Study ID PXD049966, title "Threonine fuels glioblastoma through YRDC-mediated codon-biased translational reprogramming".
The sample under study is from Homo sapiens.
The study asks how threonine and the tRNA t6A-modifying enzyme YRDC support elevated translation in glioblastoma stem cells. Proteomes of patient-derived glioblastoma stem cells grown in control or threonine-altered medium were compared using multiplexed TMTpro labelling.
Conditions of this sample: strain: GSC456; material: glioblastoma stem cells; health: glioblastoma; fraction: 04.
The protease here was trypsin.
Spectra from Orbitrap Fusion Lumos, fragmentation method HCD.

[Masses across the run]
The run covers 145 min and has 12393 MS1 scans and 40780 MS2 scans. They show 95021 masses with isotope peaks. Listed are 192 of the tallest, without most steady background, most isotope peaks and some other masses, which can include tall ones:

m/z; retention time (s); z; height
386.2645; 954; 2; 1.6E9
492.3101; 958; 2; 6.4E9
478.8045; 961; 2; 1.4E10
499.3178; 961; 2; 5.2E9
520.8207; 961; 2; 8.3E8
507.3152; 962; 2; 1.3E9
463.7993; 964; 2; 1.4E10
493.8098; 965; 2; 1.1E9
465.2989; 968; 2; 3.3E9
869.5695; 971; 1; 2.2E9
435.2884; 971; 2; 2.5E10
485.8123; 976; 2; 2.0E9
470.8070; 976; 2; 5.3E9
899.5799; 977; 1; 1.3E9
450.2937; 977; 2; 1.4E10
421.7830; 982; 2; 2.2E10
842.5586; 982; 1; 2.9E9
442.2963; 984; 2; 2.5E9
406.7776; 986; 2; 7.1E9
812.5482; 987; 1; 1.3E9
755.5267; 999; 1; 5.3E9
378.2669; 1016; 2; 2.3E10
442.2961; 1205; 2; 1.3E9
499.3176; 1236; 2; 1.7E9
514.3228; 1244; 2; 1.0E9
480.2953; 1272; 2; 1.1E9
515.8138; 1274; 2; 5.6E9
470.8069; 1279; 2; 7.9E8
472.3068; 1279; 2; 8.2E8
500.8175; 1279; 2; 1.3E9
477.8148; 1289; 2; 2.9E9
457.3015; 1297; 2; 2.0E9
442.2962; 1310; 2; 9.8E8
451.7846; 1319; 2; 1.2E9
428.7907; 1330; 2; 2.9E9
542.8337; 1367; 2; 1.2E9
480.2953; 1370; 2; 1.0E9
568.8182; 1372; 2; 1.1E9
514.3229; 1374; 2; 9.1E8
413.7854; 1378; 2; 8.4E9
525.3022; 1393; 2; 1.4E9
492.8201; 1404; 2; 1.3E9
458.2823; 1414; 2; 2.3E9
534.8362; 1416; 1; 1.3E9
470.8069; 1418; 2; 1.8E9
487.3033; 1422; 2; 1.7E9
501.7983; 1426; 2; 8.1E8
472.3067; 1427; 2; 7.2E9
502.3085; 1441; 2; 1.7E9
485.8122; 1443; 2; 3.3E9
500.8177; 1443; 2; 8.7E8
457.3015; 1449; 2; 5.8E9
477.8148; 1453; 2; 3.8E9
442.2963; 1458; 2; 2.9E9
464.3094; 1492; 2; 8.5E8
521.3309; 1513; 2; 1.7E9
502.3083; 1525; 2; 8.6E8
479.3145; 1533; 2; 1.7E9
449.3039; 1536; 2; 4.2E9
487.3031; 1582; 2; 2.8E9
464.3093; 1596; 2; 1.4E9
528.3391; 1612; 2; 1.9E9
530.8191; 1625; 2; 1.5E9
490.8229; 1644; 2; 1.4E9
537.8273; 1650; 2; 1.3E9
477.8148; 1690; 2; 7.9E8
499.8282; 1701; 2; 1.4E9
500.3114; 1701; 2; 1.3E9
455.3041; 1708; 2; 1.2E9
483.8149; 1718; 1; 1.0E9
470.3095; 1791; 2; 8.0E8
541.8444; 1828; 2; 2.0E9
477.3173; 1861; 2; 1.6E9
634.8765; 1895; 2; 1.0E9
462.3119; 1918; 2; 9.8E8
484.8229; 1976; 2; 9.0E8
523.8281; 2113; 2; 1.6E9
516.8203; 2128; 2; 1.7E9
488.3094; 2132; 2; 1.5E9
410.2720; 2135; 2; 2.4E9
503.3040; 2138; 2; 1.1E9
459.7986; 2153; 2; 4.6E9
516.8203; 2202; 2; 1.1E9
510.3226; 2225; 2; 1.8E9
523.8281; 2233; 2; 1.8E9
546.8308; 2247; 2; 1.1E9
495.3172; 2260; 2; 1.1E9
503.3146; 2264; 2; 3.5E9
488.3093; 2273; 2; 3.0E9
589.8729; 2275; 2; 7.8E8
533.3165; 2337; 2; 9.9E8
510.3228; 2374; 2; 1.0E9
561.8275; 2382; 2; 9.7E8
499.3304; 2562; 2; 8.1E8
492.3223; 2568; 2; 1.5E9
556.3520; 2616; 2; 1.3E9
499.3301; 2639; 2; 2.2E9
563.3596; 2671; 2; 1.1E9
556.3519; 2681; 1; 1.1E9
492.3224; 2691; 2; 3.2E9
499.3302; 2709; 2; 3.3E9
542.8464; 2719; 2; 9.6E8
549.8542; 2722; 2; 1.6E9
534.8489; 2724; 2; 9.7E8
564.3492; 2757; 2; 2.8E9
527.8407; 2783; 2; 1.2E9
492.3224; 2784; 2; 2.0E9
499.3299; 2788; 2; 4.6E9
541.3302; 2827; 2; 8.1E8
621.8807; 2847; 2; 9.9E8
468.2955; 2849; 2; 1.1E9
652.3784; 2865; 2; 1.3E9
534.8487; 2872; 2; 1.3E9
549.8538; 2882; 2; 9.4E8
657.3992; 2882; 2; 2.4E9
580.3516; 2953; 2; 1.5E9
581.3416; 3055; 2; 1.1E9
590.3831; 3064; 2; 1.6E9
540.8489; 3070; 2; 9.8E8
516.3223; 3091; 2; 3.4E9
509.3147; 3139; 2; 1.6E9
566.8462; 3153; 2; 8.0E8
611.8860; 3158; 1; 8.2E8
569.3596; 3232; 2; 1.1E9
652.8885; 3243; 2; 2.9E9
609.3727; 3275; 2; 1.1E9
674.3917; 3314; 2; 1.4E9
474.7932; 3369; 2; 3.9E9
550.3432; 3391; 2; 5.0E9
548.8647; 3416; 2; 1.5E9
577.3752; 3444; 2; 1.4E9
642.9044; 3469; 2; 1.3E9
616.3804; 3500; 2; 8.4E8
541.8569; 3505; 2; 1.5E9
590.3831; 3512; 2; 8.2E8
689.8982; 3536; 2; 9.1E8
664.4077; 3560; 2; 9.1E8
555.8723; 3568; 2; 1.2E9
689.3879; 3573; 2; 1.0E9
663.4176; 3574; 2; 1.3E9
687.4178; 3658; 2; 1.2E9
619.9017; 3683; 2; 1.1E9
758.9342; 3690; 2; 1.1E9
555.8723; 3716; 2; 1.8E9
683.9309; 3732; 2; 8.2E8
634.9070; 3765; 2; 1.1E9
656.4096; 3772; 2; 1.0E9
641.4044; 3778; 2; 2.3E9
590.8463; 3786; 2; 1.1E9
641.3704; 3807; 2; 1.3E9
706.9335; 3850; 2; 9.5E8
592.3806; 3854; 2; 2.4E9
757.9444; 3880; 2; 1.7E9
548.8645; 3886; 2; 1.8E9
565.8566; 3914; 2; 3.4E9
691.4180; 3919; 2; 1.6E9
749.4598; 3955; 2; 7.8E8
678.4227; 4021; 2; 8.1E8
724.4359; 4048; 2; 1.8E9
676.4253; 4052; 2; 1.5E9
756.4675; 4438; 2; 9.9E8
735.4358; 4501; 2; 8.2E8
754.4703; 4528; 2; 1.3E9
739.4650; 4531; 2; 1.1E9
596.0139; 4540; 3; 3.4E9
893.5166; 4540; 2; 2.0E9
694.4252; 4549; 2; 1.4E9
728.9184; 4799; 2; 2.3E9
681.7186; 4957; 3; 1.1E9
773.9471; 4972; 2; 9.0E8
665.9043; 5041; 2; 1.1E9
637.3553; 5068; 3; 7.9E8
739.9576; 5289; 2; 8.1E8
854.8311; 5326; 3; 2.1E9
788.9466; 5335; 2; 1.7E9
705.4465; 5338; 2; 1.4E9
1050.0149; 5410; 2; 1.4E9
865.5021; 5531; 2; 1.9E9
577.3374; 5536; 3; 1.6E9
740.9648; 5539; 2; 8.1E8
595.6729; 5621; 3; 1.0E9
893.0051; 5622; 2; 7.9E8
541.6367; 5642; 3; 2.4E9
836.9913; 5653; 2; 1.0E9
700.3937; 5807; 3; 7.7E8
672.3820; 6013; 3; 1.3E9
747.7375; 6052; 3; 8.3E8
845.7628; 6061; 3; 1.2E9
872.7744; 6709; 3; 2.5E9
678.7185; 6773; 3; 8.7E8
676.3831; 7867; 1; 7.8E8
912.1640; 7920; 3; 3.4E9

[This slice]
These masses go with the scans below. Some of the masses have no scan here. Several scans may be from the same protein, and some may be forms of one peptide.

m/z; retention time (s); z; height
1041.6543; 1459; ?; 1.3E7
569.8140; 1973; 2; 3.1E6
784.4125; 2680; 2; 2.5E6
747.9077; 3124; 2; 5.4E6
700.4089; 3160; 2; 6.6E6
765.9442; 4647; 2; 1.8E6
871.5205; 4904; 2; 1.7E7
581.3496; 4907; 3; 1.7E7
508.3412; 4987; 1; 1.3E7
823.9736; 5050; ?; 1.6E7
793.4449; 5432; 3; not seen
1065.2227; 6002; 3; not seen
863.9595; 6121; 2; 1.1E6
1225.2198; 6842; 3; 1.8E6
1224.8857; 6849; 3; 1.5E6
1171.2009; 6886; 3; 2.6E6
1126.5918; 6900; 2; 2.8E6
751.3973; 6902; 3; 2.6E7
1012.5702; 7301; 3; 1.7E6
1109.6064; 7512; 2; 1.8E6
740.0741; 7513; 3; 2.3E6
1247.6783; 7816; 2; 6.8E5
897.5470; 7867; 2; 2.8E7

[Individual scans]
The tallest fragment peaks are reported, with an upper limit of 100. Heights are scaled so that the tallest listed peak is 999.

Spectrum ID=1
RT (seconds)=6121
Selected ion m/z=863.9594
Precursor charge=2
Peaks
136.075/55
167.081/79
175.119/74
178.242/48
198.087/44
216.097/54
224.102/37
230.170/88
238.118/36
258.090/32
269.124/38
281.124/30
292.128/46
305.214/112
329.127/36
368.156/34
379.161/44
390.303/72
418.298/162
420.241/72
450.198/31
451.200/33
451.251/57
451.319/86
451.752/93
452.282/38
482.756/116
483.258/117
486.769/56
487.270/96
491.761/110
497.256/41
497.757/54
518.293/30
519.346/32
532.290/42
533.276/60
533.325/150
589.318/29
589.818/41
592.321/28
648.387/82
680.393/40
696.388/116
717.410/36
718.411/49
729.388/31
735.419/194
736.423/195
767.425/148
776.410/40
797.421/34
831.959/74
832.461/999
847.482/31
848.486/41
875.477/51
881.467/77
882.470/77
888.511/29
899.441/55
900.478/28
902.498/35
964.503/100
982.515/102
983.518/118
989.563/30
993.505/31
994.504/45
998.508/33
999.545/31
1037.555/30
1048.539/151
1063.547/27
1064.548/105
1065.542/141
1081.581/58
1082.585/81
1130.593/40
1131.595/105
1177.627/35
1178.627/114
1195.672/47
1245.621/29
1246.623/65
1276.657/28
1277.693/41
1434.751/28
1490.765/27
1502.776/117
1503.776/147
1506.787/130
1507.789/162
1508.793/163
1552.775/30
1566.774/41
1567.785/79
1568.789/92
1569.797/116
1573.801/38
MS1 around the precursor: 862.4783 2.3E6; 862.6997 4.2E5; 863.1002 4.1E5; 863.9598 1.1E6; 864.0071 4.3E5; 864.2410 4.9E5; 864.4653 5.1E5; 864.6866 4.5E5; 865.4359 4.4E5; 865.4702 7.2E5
Candidate peptides: {"(+304.21)-IDNEVLM(+15.99)AAFQR": "90%"}
Source protein: Protein mono-ADP-ribosyltransferase PARP9 (PARP9, Q8IXQ6)
Labelled peaks:
175.119 → y1
305.214 → whole tag
390.303 → a1
418.298 → b1
533.325 → b2
592.321 → y5
776.410 → b4
831.959 → parent-CH4SO 2+
847.482 → a5
875.477 → b5
1130.593 → y10-CH4SO
1245.621 → y11-CH4SO

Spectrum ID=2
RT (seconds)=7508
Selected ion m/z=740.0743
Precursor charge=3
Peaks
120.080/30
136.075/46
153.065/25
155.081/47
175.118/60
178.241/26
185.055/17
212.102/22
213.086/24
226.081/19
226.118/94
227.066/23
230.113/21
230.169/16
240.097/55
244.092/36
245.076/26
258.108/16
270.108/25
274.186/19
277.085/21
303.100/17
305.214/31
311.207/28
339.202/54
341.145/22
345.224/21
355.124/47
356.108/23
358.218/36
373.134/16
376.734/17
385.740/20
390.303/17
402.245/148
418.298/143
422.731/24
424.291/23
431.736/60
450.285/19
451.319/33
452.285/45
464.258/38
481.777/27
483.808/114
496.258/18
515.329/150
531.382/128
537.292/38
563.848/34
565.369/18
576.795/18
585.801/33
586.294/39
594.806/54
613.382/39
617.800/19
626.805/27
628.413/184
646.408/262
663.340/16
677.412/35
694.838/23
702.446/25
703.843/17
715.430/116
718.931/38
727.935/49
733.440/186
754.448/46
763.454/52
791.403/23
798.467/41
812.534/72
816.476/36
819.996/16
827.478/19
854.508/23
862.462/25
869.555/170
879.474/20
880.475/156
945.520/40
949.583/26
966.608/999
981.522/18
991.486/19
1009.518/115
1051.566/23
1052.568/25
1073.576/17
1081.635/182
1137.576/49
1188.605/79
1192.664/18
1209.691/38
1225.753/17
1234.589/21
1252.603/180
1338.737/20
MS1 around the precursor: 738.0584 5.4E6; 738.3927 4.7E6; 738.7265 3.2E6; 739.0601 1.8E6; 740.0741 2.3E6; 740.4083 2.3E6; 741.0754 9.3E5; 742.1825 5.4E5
Candidate peptides: {"(+304.21)-LLDSM(+15.99)EQDPGALLLGAVR": "99%"}
Source protein: Vacuolar fusion protein MON1 homolog B (MON1B, Q7L1V2)
Labelled peaks:
155.081 → int. PG
175.118 → y1
213.086 → int. DP
226.118 → int. PGA
230.113 → int. EQ-CO
240.097 → int. EQ-H2O
244.092 → int. QD
258.108 → int. EQ
270.108 → int. DPG
274.186 → y2
277.085 → int. M(+15.99)E
305.214 → whole tag
339.202 → int. PGAL
341.145 → int. QDP
345.224 → y3
355.124 → int. EQD-H2O
373.134 → int. EQD
390.303 → a1
402.245 → y4
418.298 → b1
452.285 → int. PGALL
483.808 → y10 2+
515.329 → y5
531.382 → b2
565.369 → int. PGALLL
628.413 → y6
646.408 → b3
715.430 → b4-H2O
733.440 → b4
812.534 → y8
816.476 → b5-CH4SO
862.462 → b5-H2O
869.555 → y9
880.475 → b5
945.520 → b6-CH4SO
949.583 → y10-NH3
966.608 → y10
981.522 → a6
1009.518 → b6
1073.576 → b7-CH4SO
1081.635 → y11
1137.576 → b7
1188.605 → b8-CH4SO
1192.664 → y12-NH3
1209.691 → y12
1234.589 → b8-H2O
1252.603 → b8
1338.737 → y13

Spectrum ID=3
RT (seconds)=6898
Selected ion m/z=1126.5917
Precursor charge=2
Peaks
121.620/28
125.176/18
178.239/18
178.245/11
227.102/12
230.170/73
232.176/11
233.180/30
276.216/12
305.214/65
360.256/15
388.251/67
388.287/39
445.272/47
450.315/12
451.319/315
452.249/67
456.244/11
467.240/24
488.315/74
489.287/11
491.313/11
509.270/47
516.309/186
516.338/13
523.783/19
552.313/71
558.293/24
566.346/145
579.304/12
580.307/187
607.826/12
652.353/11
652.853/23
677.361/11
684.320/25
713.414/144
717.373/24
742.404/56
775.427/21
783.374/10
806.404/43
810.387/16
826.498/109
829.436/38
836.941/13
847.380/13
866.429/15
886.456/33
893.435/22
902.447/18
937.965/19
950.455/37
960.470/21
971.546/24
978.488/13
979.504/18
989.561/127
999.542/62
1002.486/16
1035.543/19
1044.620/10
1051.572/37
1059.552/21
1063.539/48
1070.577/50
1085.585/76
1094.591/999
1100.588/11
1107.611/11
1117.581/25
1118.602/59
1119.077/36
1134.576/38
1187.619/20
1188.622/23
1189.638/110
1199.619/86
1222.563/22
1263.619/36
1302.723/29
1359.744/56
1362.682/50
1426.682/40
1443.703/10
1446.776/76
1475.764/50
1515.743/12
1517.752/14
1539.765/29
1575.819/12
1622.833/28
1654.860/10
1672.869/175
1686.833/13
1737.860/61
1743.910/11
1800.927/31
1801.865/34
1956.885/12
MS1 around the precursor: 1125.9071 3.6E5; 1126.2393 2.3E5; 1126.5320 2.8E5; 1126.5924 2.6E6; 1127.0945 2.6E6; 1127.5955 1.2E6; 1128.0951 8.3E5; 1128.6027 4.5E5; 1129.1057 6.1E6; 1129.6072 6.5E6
Candidate peptides: {"(+304.21)-M(+15.99)GAPESGLAEYLFDK(+304.21)": "99%"}
Source protein: Ferritin heavy chain (FTH1, P02794)
Labelled peaks:
227.102 → int. PE
305.214 → whole tag
445.272 → b2-CH4SO
451.319 → y1
452.249 → b1
509.270 → b2
516.309 → b3-CH4SO
552.313 → a3
566.346 → y2
580.307 → b3
677.361 → b4
713.414 → y3
742.404 → b5-CH4SO
806.404 → b5
826.498 → y4
829.436 → b6-CH4SO
836.941 → y12 2+
886.456 → b7-CH4SO
893.435 → b6
950.455 → b7
971.546 → y5-H2O
989.561 → y5
999.542 → b8-CH4SO
1035.543 → a8
1063.539 → b8
1070.577 → b9-CH4SO
1094.591 → parent-CH4SO 2+
1100.588 → y6-H2O
1117.581 → parent-H2O 2+
1118.602 → y6
1134.576 → b9
1189.638 → y7
1199.619 → b10-CH4SO
1263.619 → b10
1302.723 → y8
1359.744 → y9
1362.682 → b11-CH4SO
1426.682 → b11
1446.776 → y10
1475.764 → b12-CH4SO
1539.765 → b12
1575.819 → y11
1622.833 → b13-CH4SO
1654.860 → y12-H2O
1672.869 → y12
1686.833 → b13
1737.860 → b14-CH4SO
1743.910 → y13
1800.927 → y14
1801.865 → b14

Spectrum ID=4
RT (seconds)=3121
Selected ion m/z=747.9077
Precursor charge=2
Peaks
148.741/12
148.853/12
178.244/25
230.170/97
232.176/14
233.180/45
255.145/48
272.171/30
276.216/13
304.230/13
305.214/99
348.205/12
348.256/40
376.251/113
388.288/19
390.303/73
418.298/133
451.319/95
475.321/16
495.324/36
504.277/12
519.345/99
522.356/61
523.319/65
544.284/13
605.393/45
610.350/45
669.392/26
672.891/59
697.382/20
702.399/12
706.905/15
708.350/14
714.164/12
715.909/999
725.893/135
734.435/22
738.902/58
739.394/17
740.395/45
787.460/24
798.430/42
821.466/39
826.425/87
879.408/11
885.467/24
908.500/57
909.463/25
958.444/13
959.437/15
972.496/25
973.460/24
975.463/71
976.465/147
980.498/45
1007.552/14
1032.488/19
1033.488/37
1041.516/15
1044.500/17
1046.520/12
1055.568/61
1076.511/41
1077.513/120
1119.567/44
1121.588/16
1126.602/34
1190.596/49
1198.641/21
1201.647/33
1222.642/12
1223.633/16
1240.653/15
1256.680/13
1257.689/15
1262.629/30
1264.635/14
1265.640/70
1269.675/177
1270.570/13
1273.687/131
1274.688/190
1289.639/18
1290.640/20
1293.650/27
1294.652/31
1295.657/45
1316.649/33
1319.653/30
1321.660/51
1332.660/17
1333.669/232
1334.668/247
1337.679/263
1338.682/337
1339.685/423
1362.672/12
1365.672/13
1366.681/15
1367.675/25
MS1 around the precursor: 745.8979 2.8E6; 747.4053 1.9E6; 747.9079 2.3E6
Candidate peptides: {"(+304.21)-AFSSEM(+15.99)AK(+304.21)": "90%"}
Source protein: Protein mono-ADP-ribosyltransferase PARP9 (PARP9, Q8IXQ6)
Labelled peaks:
305.214 → whole tag
348.256 → a1
376.251 → b1
451.319 → y1
495.324 → a2
522.356 → y2
523.319 → b2
605.393 → y3-CH4SO
610.350 → b3
669.392 → y3
697.382 → b4
715.909 → parent-CH4SO 2+
734.435 → y4-CH4SO
738.902 → parent-H2O 2+
739.394 → parent-NH3 2+
798.430 → y4
821.466 → y5-CH4SO
826.425 → b5
885.467 → y5
908.500 → y6-CH4SO
909.463 → b6-CH4SO
972.496 → y6
973.460 → b6
980.498 → b7-CH4SO
1044.500 → b7
1055.568 → y7-CH4SO
1119.567 → y7
Likely co-fragmented peptide: (+304.21)-ITPGNYGNTPR, charge 2, m/z 747.40; its peaks: y2 272.171, b2 519.345, y5 544.284, b5 787.460, y9 975.463, b7 1007.552, y10 1076.511, b8 1121.588, b9 1222.642

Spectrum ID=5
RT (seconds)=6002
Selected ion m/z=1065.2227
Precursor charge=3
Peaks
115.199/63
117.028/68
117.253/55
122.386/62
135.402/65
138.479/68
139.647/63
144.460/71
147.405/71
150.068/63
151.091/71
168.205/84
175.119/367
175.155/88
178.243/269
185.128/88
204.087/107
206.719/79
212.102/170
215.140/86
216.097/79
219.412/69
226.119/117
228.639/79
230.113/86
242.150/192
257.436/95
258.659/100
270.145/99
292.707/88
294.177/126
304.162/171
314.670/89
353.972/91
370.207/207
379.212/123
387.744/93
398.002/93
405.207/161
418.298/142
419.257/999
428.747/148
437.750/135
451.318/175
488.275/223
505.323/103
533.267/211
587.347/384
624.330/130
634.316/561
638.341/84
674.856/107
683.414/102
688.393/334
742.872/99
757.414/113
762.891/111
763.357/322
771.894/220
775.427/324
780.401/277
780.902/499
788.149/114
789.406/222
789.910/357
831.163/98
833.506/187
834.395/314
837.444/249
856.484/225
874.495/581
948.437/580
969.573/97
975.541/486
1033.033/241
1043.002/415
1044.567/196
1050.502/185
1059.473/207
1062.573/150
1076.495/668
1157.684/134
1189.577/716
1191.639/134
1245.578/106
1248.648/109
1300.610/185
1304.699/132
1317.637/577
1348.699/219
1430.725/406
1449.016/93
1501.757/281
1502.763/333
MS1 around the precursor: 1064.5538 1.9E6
Candidate peptides: {"(+304.21)-NPATSVTSQGTQTLALQLQNAETQTER selected as M+2": "99%"}
Source protein: Activating molecule in BECN1-regulated autophagy protein 1 (AMBRA1, Q9C0C7)
Labelled peaks:
175.119 → y1
185.128 → int. LA
212.102 → int. TQ-H2O
215.140 → int. TL
216.097 → int. SQ
230.113 → int. TQ
242.150 → int. LQ
270.145 → int. PAT
304.162 → y2
370.207 → int. QLQ
405.207 → y3
419.257 → b1
533.267 → y4
587.347 → b3
634.316 → y5
688.393 → b4
742.872 → y13-NH3 2+
757.414 → b5-H2O
763.357 → y6
775.427 → b5
834.395 → y7
856.484 → b6-H2O
874.495 → b6
948.437 → y8
975.541 → b7
1044.567 → b8-H2O
1059.473 → y9-NH3
1062.573 → b8
1076.495 → y9
1189.577 → y10
1300.610 → y11-NH3
1317.637 → y11
1348.699 → b11
1430.725 → y12
1501.757 → y13
1502.763 → y13 isotope

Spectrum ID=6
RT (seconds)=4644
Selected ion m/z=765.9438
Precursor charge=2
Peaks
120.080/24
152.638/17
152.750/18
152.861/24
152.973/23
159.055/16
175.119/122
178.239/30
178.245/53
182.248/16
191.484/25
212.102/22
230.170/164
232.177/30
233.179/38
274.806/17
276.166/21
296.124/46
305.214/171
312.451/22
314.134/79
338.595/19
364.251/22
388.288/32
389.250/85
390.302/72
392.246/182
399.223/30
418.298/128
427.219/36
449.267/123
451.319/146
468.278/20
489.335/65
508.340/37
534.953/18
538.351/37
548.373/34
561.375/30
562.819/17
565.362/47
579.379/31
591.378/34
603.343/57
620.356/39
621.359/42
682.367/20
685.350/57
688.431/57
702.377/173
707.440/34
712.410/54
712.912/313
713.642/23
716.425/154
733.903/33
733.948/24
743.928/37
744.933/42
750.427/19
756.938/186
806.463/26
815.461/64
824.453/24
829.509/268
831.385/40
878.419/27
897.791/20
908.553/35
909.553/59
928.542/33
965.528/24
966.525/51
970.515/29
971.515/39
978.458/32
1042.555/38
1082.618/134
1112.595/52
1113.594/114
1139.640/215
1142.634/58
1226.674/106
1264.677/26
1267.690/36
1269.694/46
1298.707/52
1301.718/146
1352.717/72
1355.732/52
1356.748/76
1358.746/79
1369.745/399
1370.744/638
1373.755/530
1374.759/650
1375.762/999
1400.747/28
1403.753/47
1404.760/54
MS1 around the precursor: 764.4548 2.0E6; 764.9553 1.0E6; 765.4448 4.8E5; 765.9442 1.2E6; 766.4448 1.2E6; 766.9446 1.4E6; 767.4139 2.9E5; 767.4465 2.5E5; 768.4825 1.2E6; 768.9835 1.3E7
Candidate peptides: {"(+304.21)-SGPGLLPSEITR": "99%"}
Source protein: PHD and RING finger domain-containing protein 1 (PHRF1, Q9P1Y6)
Labelled peaks:
175.119 → y1
212.102 → int. GPG
276.166 → y2
296.124 → int. PSE-H2O
305.214 → whole tag
314.134 → int. PSE
364.251 → a1
389.250 → y3
392.246 → b1
427.219 → int. LPSE
449.267 → b2
603.343 → b4
685.350 → y6-NH3
688.431 → a5
702.377 → y6
716.425 → b5
756.938 → parent-H2O 2+
815.461 → y7
829.509 → b6
908.553 → b7-H2O
928.542 → y8
1082.618 → y10
1139.640 → y11
1142.634 → b9

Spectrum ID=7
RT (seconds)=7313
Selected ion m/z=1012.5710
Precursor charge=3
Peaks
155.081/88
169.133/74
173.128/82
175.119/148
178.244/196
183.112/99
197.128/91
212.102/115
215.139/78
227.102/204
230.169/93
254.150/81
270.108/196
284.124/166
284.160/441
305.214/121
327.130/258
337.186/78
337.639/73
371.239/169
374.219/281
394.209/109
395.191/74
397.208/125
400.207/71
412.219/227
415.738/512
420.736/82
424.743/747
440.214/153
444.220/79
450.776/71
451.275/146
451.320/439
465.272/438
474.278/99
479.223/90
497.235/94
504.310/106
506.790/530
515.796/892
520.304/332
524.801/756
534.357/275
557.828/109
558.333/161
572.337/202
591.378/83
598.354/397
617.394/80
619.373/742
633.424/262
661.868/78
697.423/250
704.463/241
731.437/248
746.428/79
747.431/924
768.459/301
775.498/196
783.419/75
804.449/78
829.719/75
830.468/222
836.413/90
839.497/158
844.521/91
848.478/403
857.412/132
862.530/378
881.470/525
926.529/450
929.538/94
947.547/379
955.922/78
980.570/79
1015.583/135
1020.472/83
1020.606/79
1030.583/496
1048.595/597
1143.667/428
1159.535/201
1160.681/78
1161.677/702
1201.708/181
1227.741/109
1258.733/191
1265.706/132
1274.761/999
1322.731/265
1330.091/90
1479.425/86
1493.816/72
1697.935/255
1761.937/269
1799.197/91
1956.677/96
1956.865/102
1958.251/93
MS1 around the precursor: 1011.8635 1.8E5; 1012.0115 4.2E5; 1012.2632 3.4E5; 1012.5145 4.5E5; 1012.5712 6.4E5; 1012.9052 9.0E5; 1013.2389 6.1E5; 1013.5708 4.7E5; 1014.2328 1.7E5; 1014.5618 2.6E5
Candidate peptides: {"(+304.21)-TGGVQTVTLIPGDGIGPEISAAVM(+15.99)K(+304.21)": "99%"}
Source protein: Isocitrate dehydrogenase [NAD] subunit alpha, mitochondrial (IDH3A, P50213)
Labelled peaks:
155.081 → int. PG
197.128 → int. TL-H2O
215.139 → int. TL
227.102 → int. PE
270.108 → int. PGD
284.124 → int. GPE
305.214 → whole tag
327.130 → int. PGDG
397.208 → int. IGPE
440.214 → int. PGDGI
451.320 → y1
497.235 → int. PGDGIG
520.304 → b3
534.357 → y2-CH4SO
591.378 → a4
598.354 → y2
619.373 → b4
633.424 → y3-CH4SO
661.868 → y10 2+
697.423 → y3
704.463 → y4-CH4SO
747.431 → b5
768.459 → y4
775.498 → y5-CH4SO
830.468 → b6-H2O
839.497 → y5
848.478 → b6
862.530 → y6-CH4SO
881.470 → y15 2+
926.529 → y6
929.538 → b7-H2O
947.547 → b7
1020.606 → a8
1030.583 → b8-H2O
1048.595 → b8
1143.667 → b9-H2O
1161.677 → b9
1201.708 → y9-CH4SO
1258.733 → y10-CH4SO
1265.706 → y9
1274.761 → b10
1322.731 → y10
1697.935 → y15-CH4SO
1761.937 → y15

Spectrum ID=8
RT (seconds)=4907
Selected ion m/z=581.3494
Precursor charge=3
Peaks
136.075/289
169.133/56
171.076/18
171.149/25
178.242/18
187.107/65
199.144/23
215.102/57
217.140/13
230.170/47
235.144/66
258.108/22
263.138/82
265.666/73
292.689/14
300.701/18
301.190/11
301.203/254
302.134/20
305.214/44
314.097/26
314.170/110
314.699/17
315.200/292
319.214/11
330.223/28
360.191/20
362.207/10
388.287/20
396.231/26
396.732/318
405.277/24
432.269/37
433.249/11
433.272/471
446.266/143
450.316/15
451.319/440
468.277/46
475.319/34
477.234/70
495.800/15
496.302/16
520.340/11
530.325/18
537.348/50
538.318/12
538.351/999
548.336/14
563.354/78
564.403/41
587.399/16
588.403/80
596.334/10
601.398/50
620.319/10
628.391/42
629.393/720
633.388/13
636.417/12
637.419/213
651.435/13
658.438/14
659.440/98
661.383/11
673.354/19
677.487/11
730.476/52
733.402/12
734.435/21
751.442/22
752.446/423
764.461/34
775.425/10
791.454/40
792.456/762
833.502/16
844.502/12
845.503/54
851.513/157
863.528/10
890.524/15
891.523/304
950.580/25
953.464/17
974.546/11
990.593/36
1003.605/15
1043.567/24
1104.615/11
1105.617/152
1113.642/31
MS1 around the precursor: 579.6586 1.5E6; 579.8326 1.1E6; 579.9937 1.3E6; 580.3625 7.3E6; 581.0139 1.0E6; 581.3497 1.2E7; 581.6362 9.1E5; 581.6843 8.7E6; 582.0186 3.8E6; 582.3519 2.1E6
Candidate peptides: {"(+304.21)-QPVYVVDVSK(+304.21)": "99%"}
Source protein: NADH dehydrogenase [ubiquinone] 1 alpha subcomplex subunit 9, mitochondrial (NDUFA9, Q16795)
Labelled peaks:
136.075 → immonium Y
171.149 → int. VV-CO
187.107 → int. VS
199.144 → int. VV
215.102 → int. VD
235.144 → int. VY-CO
263.138 → int. VY
302.134 → int. DVS
305.214 → whole tag
314.170 → int. VVD
319.214 → y3 2+
360.191 → int. PVY
362.207 → int. VYV
405.277 → a1
433.272 → b1
451.319 → y1
477.234 → int. YVVD
520.340 → y2-H2O
530.325 → b2
538.351 → y2
601.398 → a3
629.393 → b3
637.419 → y3
673.354 → int. PVYVVD
734.435 → y4-H2O
752.446 → y4
764.461 → a4
775.425 → b4-NH3
792.456 → b4
833.502 → y5-H2O
851.513 → y5
863.528 → a5
891.523 → b5
950.580 → y6
990.593 → b6
1105.617 → b7
1113.642 → y7

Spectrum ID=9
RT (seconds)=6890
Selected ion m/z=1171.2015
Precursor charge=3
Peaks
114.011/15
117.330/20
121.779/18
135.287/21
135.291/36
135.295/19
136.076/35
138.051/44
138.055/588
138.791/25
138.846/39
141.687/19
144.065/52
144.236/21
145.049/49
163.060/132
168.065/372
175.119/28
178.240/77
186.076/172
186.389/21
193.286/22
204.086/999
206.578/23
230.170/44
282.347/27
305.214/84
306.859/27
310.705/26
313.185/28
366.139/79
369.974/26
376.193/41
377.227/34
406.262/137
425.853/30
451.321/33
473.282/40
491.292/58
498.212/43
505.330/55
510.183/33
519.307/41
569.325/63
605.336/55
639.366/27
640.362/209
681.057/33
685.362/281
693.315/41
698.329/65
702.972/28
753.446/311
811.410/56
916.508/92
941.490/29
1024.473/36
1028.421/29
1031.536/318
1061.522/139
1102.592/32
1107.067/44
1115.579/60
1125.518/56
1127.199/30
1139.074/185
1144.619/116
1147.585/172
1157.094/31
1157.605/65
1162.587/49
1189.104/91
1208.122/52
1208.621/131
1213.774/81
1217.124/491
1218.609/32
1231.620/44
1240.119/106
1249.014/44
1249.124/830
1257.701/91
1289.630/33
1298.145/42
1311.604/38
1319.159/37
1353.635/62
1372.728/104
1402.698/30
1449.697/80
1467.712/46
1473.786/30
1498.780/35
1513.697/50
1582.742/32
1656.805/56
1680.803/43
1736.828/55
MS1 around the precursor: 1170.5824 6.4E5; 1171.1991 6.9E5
Candidate peptides: {"(+304.21)-TYAIYDLLDTAM(+15.99)IN(+1216.42)NSR selected as M+1": "90%"}
Source protein: GPI-anchor transamidase component PIGT (PIGT, Q969N2)
Labelled peaks:
136.076 → immonium Y
138.055 → HexNAc fragment oxonium
144.065 → HexNAc fragment oxonium
168.065 → HexNAc-2H2O oxonium
175.119 → y1
186.076 → HexNAc-H2O oxonium
204.086 → HexNAc oxonium
305.214 → whole tag
366.139 → HexHexNAc oxonium
376.193 → y3
406.262 → b1
569.325 → b2
640.362 → b3
753.446 → b4
916.508 → b5
1031.536 → b6
1144.619 → b7
1147.585 → Y0 2+
1249.124 → Y1 2+
1257.701 → b8
1372.728 → b9
1473.786 → b10

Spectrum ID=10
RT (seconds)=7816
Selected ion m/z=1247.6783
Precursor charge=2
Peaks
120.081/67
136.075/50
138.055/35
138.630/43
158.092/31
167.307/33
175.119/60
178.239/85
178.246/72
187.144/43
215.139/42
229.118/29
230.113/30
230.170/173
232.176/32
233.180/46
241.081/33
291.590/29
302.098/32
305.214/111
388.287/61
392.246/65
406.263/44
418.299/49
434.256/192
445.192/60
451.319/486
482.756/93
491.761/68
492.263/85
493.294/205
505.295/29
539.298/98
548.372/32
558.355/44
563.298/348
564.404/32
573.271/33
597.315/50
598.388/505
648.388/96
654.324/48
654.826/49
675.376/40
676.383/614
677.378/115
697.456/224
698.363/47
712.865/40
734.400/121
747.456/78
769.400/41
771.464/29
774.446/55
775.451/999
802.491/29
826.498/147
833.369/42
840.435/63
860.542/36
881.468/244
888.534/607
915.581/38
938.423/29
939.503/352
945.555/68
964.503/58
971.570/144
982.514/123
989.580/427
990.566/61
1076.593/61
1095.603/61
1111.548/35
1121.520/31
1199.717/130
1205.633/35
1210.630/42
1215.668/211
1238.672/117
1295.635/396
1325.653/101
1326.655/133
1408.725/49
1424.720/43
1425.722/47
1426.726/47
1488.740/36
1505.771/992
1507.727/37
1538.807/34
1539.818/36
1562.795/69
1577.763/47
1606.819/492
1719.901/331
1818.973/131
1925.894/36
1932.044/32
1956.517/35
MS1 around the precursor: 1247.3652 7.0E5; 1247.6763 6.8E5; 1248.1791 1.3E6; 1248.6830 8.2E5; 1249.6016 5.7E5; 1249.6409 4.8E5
Candidate peptides: {"(+304.21)-EELVITPLPSGDVAATFQFR": "99%"}
Source protein: GPI-anchor transamidase component PIGT (PIGT, Q969N2)
Labelled peaks:
120.081 → immonium F
158.092 → y1-NH3
175.119 → y1
187.144 → int. IT-CO
215.139 → int. IT
305.214 → whole tag
406.263 → a1
434.256 → b1
563.298 → b2
597.315 → y4
648.388 → a3
676.383 → b3
698.363 → y5
747.456 → a4
769.400 → y6
775.451 → b4
840.435 → y7
860.542 → a5
888.534 → b5
939.503 → y8
971.570 → b6-H2O
989.580 → b6
1111.548 → y10
1199.717 → b8
1238.672 → parent-H2O 2+
1295.635 → y12
1408.725 → y13
1488.740 → y14-NH3
1505.771 → y14
1606.819 → y15
1719.901 → y16
1818.973 → y17
1932.044 → y18

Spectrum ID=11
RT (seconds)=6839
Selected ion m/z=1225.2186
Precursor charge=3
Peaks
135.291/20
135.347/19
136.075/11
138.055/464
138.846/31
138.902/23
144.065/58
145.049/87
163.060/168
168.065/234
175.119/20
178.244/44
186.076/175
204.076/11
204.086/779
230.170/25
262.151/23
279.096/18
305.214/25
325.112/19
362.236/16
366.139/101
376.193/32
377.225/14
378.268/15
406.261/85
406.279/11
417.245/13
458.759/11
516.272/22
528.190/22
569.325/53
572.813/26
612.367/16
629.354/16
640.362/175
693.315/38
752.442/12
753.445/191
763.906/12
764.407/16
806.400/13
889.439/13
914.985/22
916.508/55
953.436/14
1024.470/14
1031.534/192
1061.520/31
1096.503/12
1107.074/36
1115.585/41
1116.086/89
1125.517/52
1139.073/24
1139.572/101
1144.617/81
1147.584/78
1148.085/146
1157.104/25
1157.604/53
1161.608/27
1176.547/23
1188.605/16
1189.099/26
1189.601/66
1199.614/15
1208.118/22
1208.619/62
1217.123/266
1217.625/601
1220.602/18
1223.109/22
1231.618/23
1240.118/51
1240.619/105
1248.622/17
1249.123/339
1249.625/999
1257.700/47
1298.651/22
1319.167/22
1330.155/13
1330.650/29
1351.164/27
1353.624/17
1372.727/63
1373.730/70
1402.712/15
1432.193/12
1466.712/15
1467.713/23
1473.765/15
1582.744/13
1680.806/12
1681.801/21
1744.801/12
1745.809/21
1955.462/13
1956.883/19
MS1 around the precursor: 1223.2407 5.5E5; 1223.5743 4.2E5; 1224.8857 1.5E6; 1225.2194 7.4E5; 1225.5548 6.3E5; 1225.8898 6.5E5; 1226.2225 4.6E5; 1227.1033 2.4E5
Candidate peptides: {"(+304.21)-TYAIYDLLDTAM(+15.99)IN(+1378.48)NSR selected as M+1": "90%"}
Source protein: GPI-anchor transamidase component PIGT (PIGT, Q969N2)
Labelled peaks:
136.075 → immonium Y
138.055 → HexNAc fragment oxonium
144.065 → HexNAc fragment oxonium
168.065 → HexNAc-2H2O oxonium
175.119 → y1
186.076 → HexNAc-H2O oxonium
204.086 → HexNAc oxonium
262.151 → y2
279.096 → int. YD
305.214 → whole tag
366.139 → HexHexNAc oxonium
376.193 → y3
378.268 → a1
406.261 → b1
528.190 → Hex2HexNAc oxonium
569.325 → b2
612.367 → a3
640.362 → b3
753.445 → b4
916.508 → b5
1031.534 → b6
1144.617 → b7
1147.584 → Y0 2+
1148.085 → Y0 2+ isotope
1249.123 → Y1 2+
1249.625 → Y1 2+ isotope
1257.700 → b8
1372.727 → b9
1373.730 → b9 isotope
1473.765 → b10

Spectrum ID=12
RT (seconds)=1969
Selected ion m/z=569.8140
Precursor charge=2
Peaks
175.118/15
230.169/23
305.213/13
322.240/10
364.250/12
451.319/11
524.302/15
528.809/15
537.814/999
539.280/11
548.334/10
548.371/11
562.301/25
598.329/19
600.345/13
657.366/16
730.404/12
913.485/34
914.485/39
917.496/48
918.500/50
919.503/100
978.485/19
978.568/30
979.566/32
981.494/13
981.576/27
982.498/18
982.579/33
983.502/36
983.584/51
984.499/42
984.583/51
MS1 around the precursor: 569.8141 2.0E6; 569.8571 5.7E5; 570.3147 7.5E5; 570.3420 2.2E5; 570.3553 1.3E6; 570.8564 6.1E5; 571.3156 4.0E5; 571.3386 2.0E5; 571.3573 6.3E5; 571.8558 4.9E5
Candidate peptides: {"(+304.21)-M(+15.99)SAPSLGR": "90%"}
Source protein: Activating molecule in BECN1-regulated autophagy protein 1 (AMBRA1, Q9C0C7)
Labelled peaks:
175.118 → y1
305.213 → whole tag
537.814 → parent-CH4SO 2+
539.280 → b2
600.345 → y6
730.404 → b5-CH4SO

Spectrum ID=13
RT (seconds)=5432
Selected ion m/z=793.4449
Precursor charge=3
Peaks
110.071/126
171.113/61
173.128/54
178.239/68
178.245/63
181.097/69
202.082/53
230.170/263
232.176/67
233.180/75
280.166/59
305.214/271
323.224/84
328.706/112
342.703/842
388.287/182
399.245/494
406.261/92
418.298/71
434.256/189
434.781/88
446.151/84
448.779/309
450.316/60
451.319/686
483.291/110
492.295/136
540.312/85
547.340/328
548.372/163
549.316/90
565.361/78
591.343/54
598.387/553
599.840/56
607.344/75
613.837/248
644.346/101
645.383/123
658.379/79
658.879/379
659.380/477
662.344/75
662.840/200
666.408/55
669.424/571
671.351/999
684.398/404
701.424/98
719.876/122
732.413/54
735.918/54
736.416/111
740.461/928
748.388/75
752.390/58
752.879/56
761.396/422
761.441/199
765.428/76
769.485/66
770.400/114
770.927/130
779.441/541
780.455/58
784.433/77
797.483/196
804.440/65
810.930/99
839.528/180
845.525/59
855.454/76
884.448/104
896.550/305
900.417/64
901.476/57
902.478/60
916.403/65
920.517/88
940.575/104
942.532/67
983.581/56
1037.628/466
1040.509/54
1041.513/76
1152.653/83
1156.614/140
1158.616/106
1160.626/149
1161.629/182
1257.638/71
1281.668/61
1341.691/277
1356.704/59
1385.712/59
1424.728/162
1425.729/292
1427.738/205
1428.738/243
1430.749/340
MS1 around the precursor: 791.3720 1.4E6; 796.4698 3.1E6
Candidate peptides: {"(+304.21)-EIHLVSNEDPTVAAFK(+304.21)": "99%"}
Source protein: Protein mono-ADP-ribosyltransferase PARP9 (PARP9, Q8IXQ6)
Labelled peaks:
110.071 → immonium H
171.113 → int. VA
202.082 → int. SN
305.214 → whole tag
342.703 → b3 2+
399.245 → b4 2+
406.261 → a1
434.256 → b1
446.151 → int. SNED
448.779 → b5 2+
451.319 → y1
483.291 → b6-H2O 2+
492.295 → b6 2+
540.312 → b7-H2O 2+
547.340 → b2
549.316 → b7 2+
598.387 → y2
613.837 → b8 2+
662.344 → b9-H2O 2+
662.840 → b9-NH3 2+
669.424 → y3
671.351 → b9 2+
684.398 → b3
719.876 → b10 2+
740.461 → y4
761.396 → b11-H2O 2+
769.485 → a4
770.400 → b11 2+
797.483 → b4
810.930 → b12-H2O 2+
839.528 → y5
855.454 → b13 2+
896.550 → b5
940.575 → y6
983.581 → b6
1037.628 → y7
1152.653 → y8
1341.691 → b9

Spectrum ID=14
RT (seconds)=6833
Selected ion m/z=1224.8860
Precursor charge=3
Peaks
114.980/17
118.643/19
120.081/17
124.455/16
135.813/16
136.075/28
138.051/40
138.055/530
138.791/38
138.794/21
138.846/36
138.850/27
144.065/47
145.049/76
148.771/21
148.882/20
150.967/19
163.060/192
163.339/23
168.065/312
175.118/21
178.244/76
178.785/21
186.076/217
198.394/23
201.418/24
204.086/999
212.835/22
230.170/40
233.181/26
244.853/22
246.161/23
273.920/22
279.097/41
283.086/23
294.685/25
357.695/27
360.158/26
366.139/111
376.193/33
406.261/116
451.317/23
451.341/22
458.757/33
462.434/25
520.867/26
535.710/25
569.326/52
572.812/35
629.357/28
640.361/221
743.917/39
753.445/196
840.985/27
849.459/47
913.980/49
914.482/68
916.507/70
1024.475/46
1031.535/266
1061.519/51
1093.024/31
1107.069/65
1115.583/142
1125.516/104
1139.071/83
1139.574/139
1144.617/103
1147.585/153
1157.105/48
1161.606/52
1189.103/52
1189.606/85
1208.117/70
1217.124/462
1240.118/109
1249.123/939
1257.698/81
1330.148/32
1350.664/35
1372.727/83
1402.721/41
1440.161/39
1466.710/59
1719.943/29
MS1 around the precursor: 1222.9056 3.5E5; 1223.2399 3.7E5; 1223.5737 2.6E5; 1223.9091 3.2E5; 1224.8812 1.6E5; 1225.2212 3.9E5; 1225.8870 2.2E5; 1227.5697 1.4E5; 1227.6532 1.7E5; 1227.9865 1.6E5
Candidate peptides: {"(+304.21)-TYAIYDLLDTAM(+15.99)IN(+1378.48)NSR": "90%"}
Source protein: GPI-anchor transamidase component PIGT (PIGT, Q969N2)
Labelled peaks:
136.075 → immonium Y
138.055 → HexNAc fragment oxonium
144.065 → HexNAc fragment oxonium
168.065 → HexNAc-2H2O oxonium
175.118 → y1
186.076 → HexNAc-H2O oxonium
204.086 → HexNAc oxonium
279.097 → int. YD
366.139 → HexHexNAc oxonium
376.193 → y3
406.261 → b1
569.326 → b2
640.361 → b3
753.445 → b4
916.507 → b5
1031.535 → b6
1144.617 → b7
1147.585 → Y0 2+
1249.123 → Y1 2+
1257.698 → b8
1350.664 → Y2 2+
1372.727 → b9

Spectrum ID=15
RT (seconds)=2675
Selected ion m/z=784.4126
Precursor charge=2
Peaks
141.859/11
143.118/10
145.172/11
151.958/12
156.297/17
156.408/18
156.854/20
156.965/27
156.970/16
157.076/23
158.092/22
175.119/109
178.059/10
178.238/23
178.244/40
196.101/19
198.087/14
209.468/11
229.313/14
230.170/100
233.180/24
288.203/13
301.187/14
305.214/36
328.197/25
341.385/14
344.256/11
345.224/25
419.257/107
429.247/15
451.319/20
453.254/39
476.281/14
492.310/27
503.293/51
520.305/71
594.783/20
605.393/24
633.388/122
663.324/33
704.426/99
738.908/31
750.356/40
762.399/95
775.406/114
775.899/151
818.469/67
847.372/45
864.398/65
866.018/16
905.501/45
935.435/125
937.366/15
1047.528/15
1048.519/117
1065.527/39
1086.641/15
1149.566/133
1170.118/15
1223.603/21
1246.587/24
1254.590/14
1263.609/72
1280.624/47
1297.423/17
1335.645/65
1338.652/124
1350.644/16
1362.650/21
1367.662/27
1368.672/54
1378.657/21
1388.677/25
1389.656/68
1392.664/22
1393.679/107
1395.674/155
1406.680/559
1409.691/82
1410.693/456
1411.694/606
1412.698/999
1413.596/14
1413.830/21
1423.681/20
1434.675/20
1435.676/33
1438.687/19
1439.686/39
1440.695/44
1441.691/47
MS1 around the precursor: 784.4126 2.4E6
Candidate peptides: {"(+304.21)-NTLANSC(+57.02)GTGIR": "99%"}
Source protein: Nucleus accumbens-associated protein 2 (NACC2, Q96BF6) (or a close relative)
Labelled peaks:
158.092 → y1-NH3
175.119 → y1
288.203 → y2
305.214 → whole tag
328.197 → y3-NH3
345.224 → y3
419.257 → b1
429.247 → y4-NH3
492.310 → a2
503.293 → y5
520.305 → b2
605.393 → a3
633.388 → b3
663.324 → y6
704.426 → b4
750.356 → y7
775.406 → parent-H2O 2+
775.899 → parent-NH3 2+
818.469 → b5
847.372 → y8-NH3
864.398 → y8
905.501 → b6
935.435 → y9
1047.528 → b7-H2O
1048.519 → y10
1065.527 → b7
1149.566 → y11
1223.603 → b9
1280.624 → b10

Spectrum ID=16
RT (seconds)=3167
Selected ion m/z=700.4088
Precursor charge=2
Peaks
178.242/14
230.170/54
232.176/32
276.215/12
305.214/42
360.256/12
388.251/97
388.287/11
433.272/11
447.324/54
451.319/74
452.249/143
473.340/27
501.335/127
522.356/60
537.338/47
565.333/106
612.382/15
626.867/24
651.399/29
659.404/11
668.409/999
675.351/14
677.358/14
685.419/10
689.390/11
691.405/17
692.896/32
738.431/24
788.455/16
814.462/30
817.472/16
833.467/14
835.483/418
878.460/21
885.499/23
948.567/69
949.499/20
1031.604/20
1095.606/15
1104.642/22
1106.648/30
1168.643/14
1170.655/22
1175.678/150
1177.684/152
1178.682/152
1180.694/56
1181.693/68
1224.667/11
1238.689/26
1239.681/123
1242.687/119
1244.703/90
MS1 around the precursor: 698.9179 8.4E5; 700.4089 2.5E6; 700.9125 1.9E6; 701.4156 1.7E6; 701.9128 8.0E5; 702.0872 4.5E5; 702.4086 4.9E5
Candidate peptides: {"(+304.21)-M(+15.99)IPSEAK(+304.21)": "99%"}
Source protein: Isocitrate dehydrogenase [NAD] subunit alpha, mitochondrial (IDH3A, P50213)
Labelled peaks:
305.214 → whole tag
451.319 → y1
452.249 → b1
501.335 → b2-CH4SO
522.356 → y2
537.338 → a2
565.333 → b2
651.399 → y3
668.409 → parent-CH4SO 2+
685.419 → b4-CH4SO
691.405 → parent-H2O 2+
738.431 → y4
814.462 → b5-CH4SO
817.472 → y5-H2O
835.483 → y5
878.460 → b5
885.499 → b6-CH4SO
948.567 → y6
949.499 → b6

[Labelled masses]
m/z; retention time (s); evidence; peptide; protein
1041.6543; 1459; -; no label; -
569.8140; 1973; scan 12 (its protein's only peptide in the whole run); (+304.21)-M(+15.99)SAPSLGR; AMBRA1 (rests on one peptide)
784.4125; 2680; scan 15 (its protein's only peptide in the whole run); (+304.21)-NTLANSC(+57.02)GTGIR; NACC2 (or a close relative) (rests on one peptide)
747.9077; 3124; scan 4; (+304.21)-AFSSEM(+15.99)AK(+304.21); PARP9
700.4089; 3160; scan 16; (+304.21)-M(+15.99)IPSEAK(+304.21); IDH3A
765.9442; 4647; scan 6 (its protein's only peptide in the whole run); (+304.21)-SGPGLLPSEITR; PHRF1 (rests on one peptide)
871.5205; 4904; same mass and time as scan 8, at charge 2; (+304.21)-QPVYVVDVSK(+304.21); NDUFA9
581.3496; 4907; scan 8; (+304.21)-QPVYVVDVSK(+304.21); NDUFA9
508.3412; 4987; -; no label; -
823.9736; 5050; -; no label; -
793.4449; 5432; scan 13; (+304.21)-EIHLVSNEDPTVAAFK(+304.21); PARP9
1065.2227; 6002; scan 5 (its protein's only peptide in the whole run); (+304.21)-NPATSVTSQGTQTLALQLQNAETQTER selected as M+2; AMBRA1 (rests on one peptide)
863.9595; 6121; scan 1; (+304.21)-IDNEVLM(+15.99)AAFQR; PARP9
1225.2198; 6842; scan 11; (+304.21)-TYAIYDLLDTAM(+15.99)IN(+1378.48)NSR selected as M+1; PIGT
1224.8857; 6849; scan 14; (+304.21)-TYAIYDLLDTAM(+15.99)IN(+1378.48)NSR; PIGT
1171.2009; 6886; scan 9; (+304.21)-TYAIYDLLDTAM(+15.99)IN(+1216.42)NSR selected as M+1; PIGT
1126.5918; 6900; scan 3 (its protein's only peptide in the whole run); (+304.21)-M(+15.99)GAPESGLAEYLFDK(+304.21); FTH1 (rests on one peptide)
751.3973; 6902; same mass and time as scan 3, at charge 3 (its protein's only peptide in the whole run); (+304.21)-M(+15.99)GAPESGLAEYLFDK(+304.21); FTH1 (rests on one peptide)
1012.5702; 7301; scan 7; (+304.21)-TGGVQTVTLIPGDGIGPEISAAVM(+15.99)K(+304.21); IDH3A
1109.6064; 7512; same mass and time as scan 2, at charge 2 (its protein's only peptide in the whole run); (+304.21)-LLDSM(+15.99)EQDPGALLLGAVR; MON1B (rests on one peptide)
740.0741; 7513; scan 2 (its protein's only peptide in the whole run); (+304.21)-LLDSM(+15.99)EQDPGALLLGAVR; MON1B (rests on one peptide)
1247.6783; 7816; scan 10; (+304.21)-EELVITPLPSGDVAATFQFR; PIGT
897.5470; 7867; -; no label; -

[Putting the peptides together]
- Scans 1, 4 and 13: 3 peptides of Protein mono-ADP-ribosyltransferase PARP9 (PARP9, Q8IXQ6). These scans cover residues 274-289, 478-485 and 674-685 of its 854 residues.
- Scans 5 and 12: 2 peptides of Activating molecule in BECN1-regulated autophagy protein 1 (AMBRA1, Q9C0C7). These scans cover residues 796-803 and 1094-1120 of its 1298 residues.
- Scans 7 and 16: 2 peptides of Isocitrate dehydrogenase [NAD] subunit alpha, mitochondrial (IDH3A, P50213). These scans cover residues 28-52 and 79-85 of its 366 residues.
- Scans 9, 10, 11 and 14: 2 peptides of GPI-anchor transamidase component PIGT (PIGT, Q969N2). These scans cover residues 32-51 and 314-330 of its 578 residues.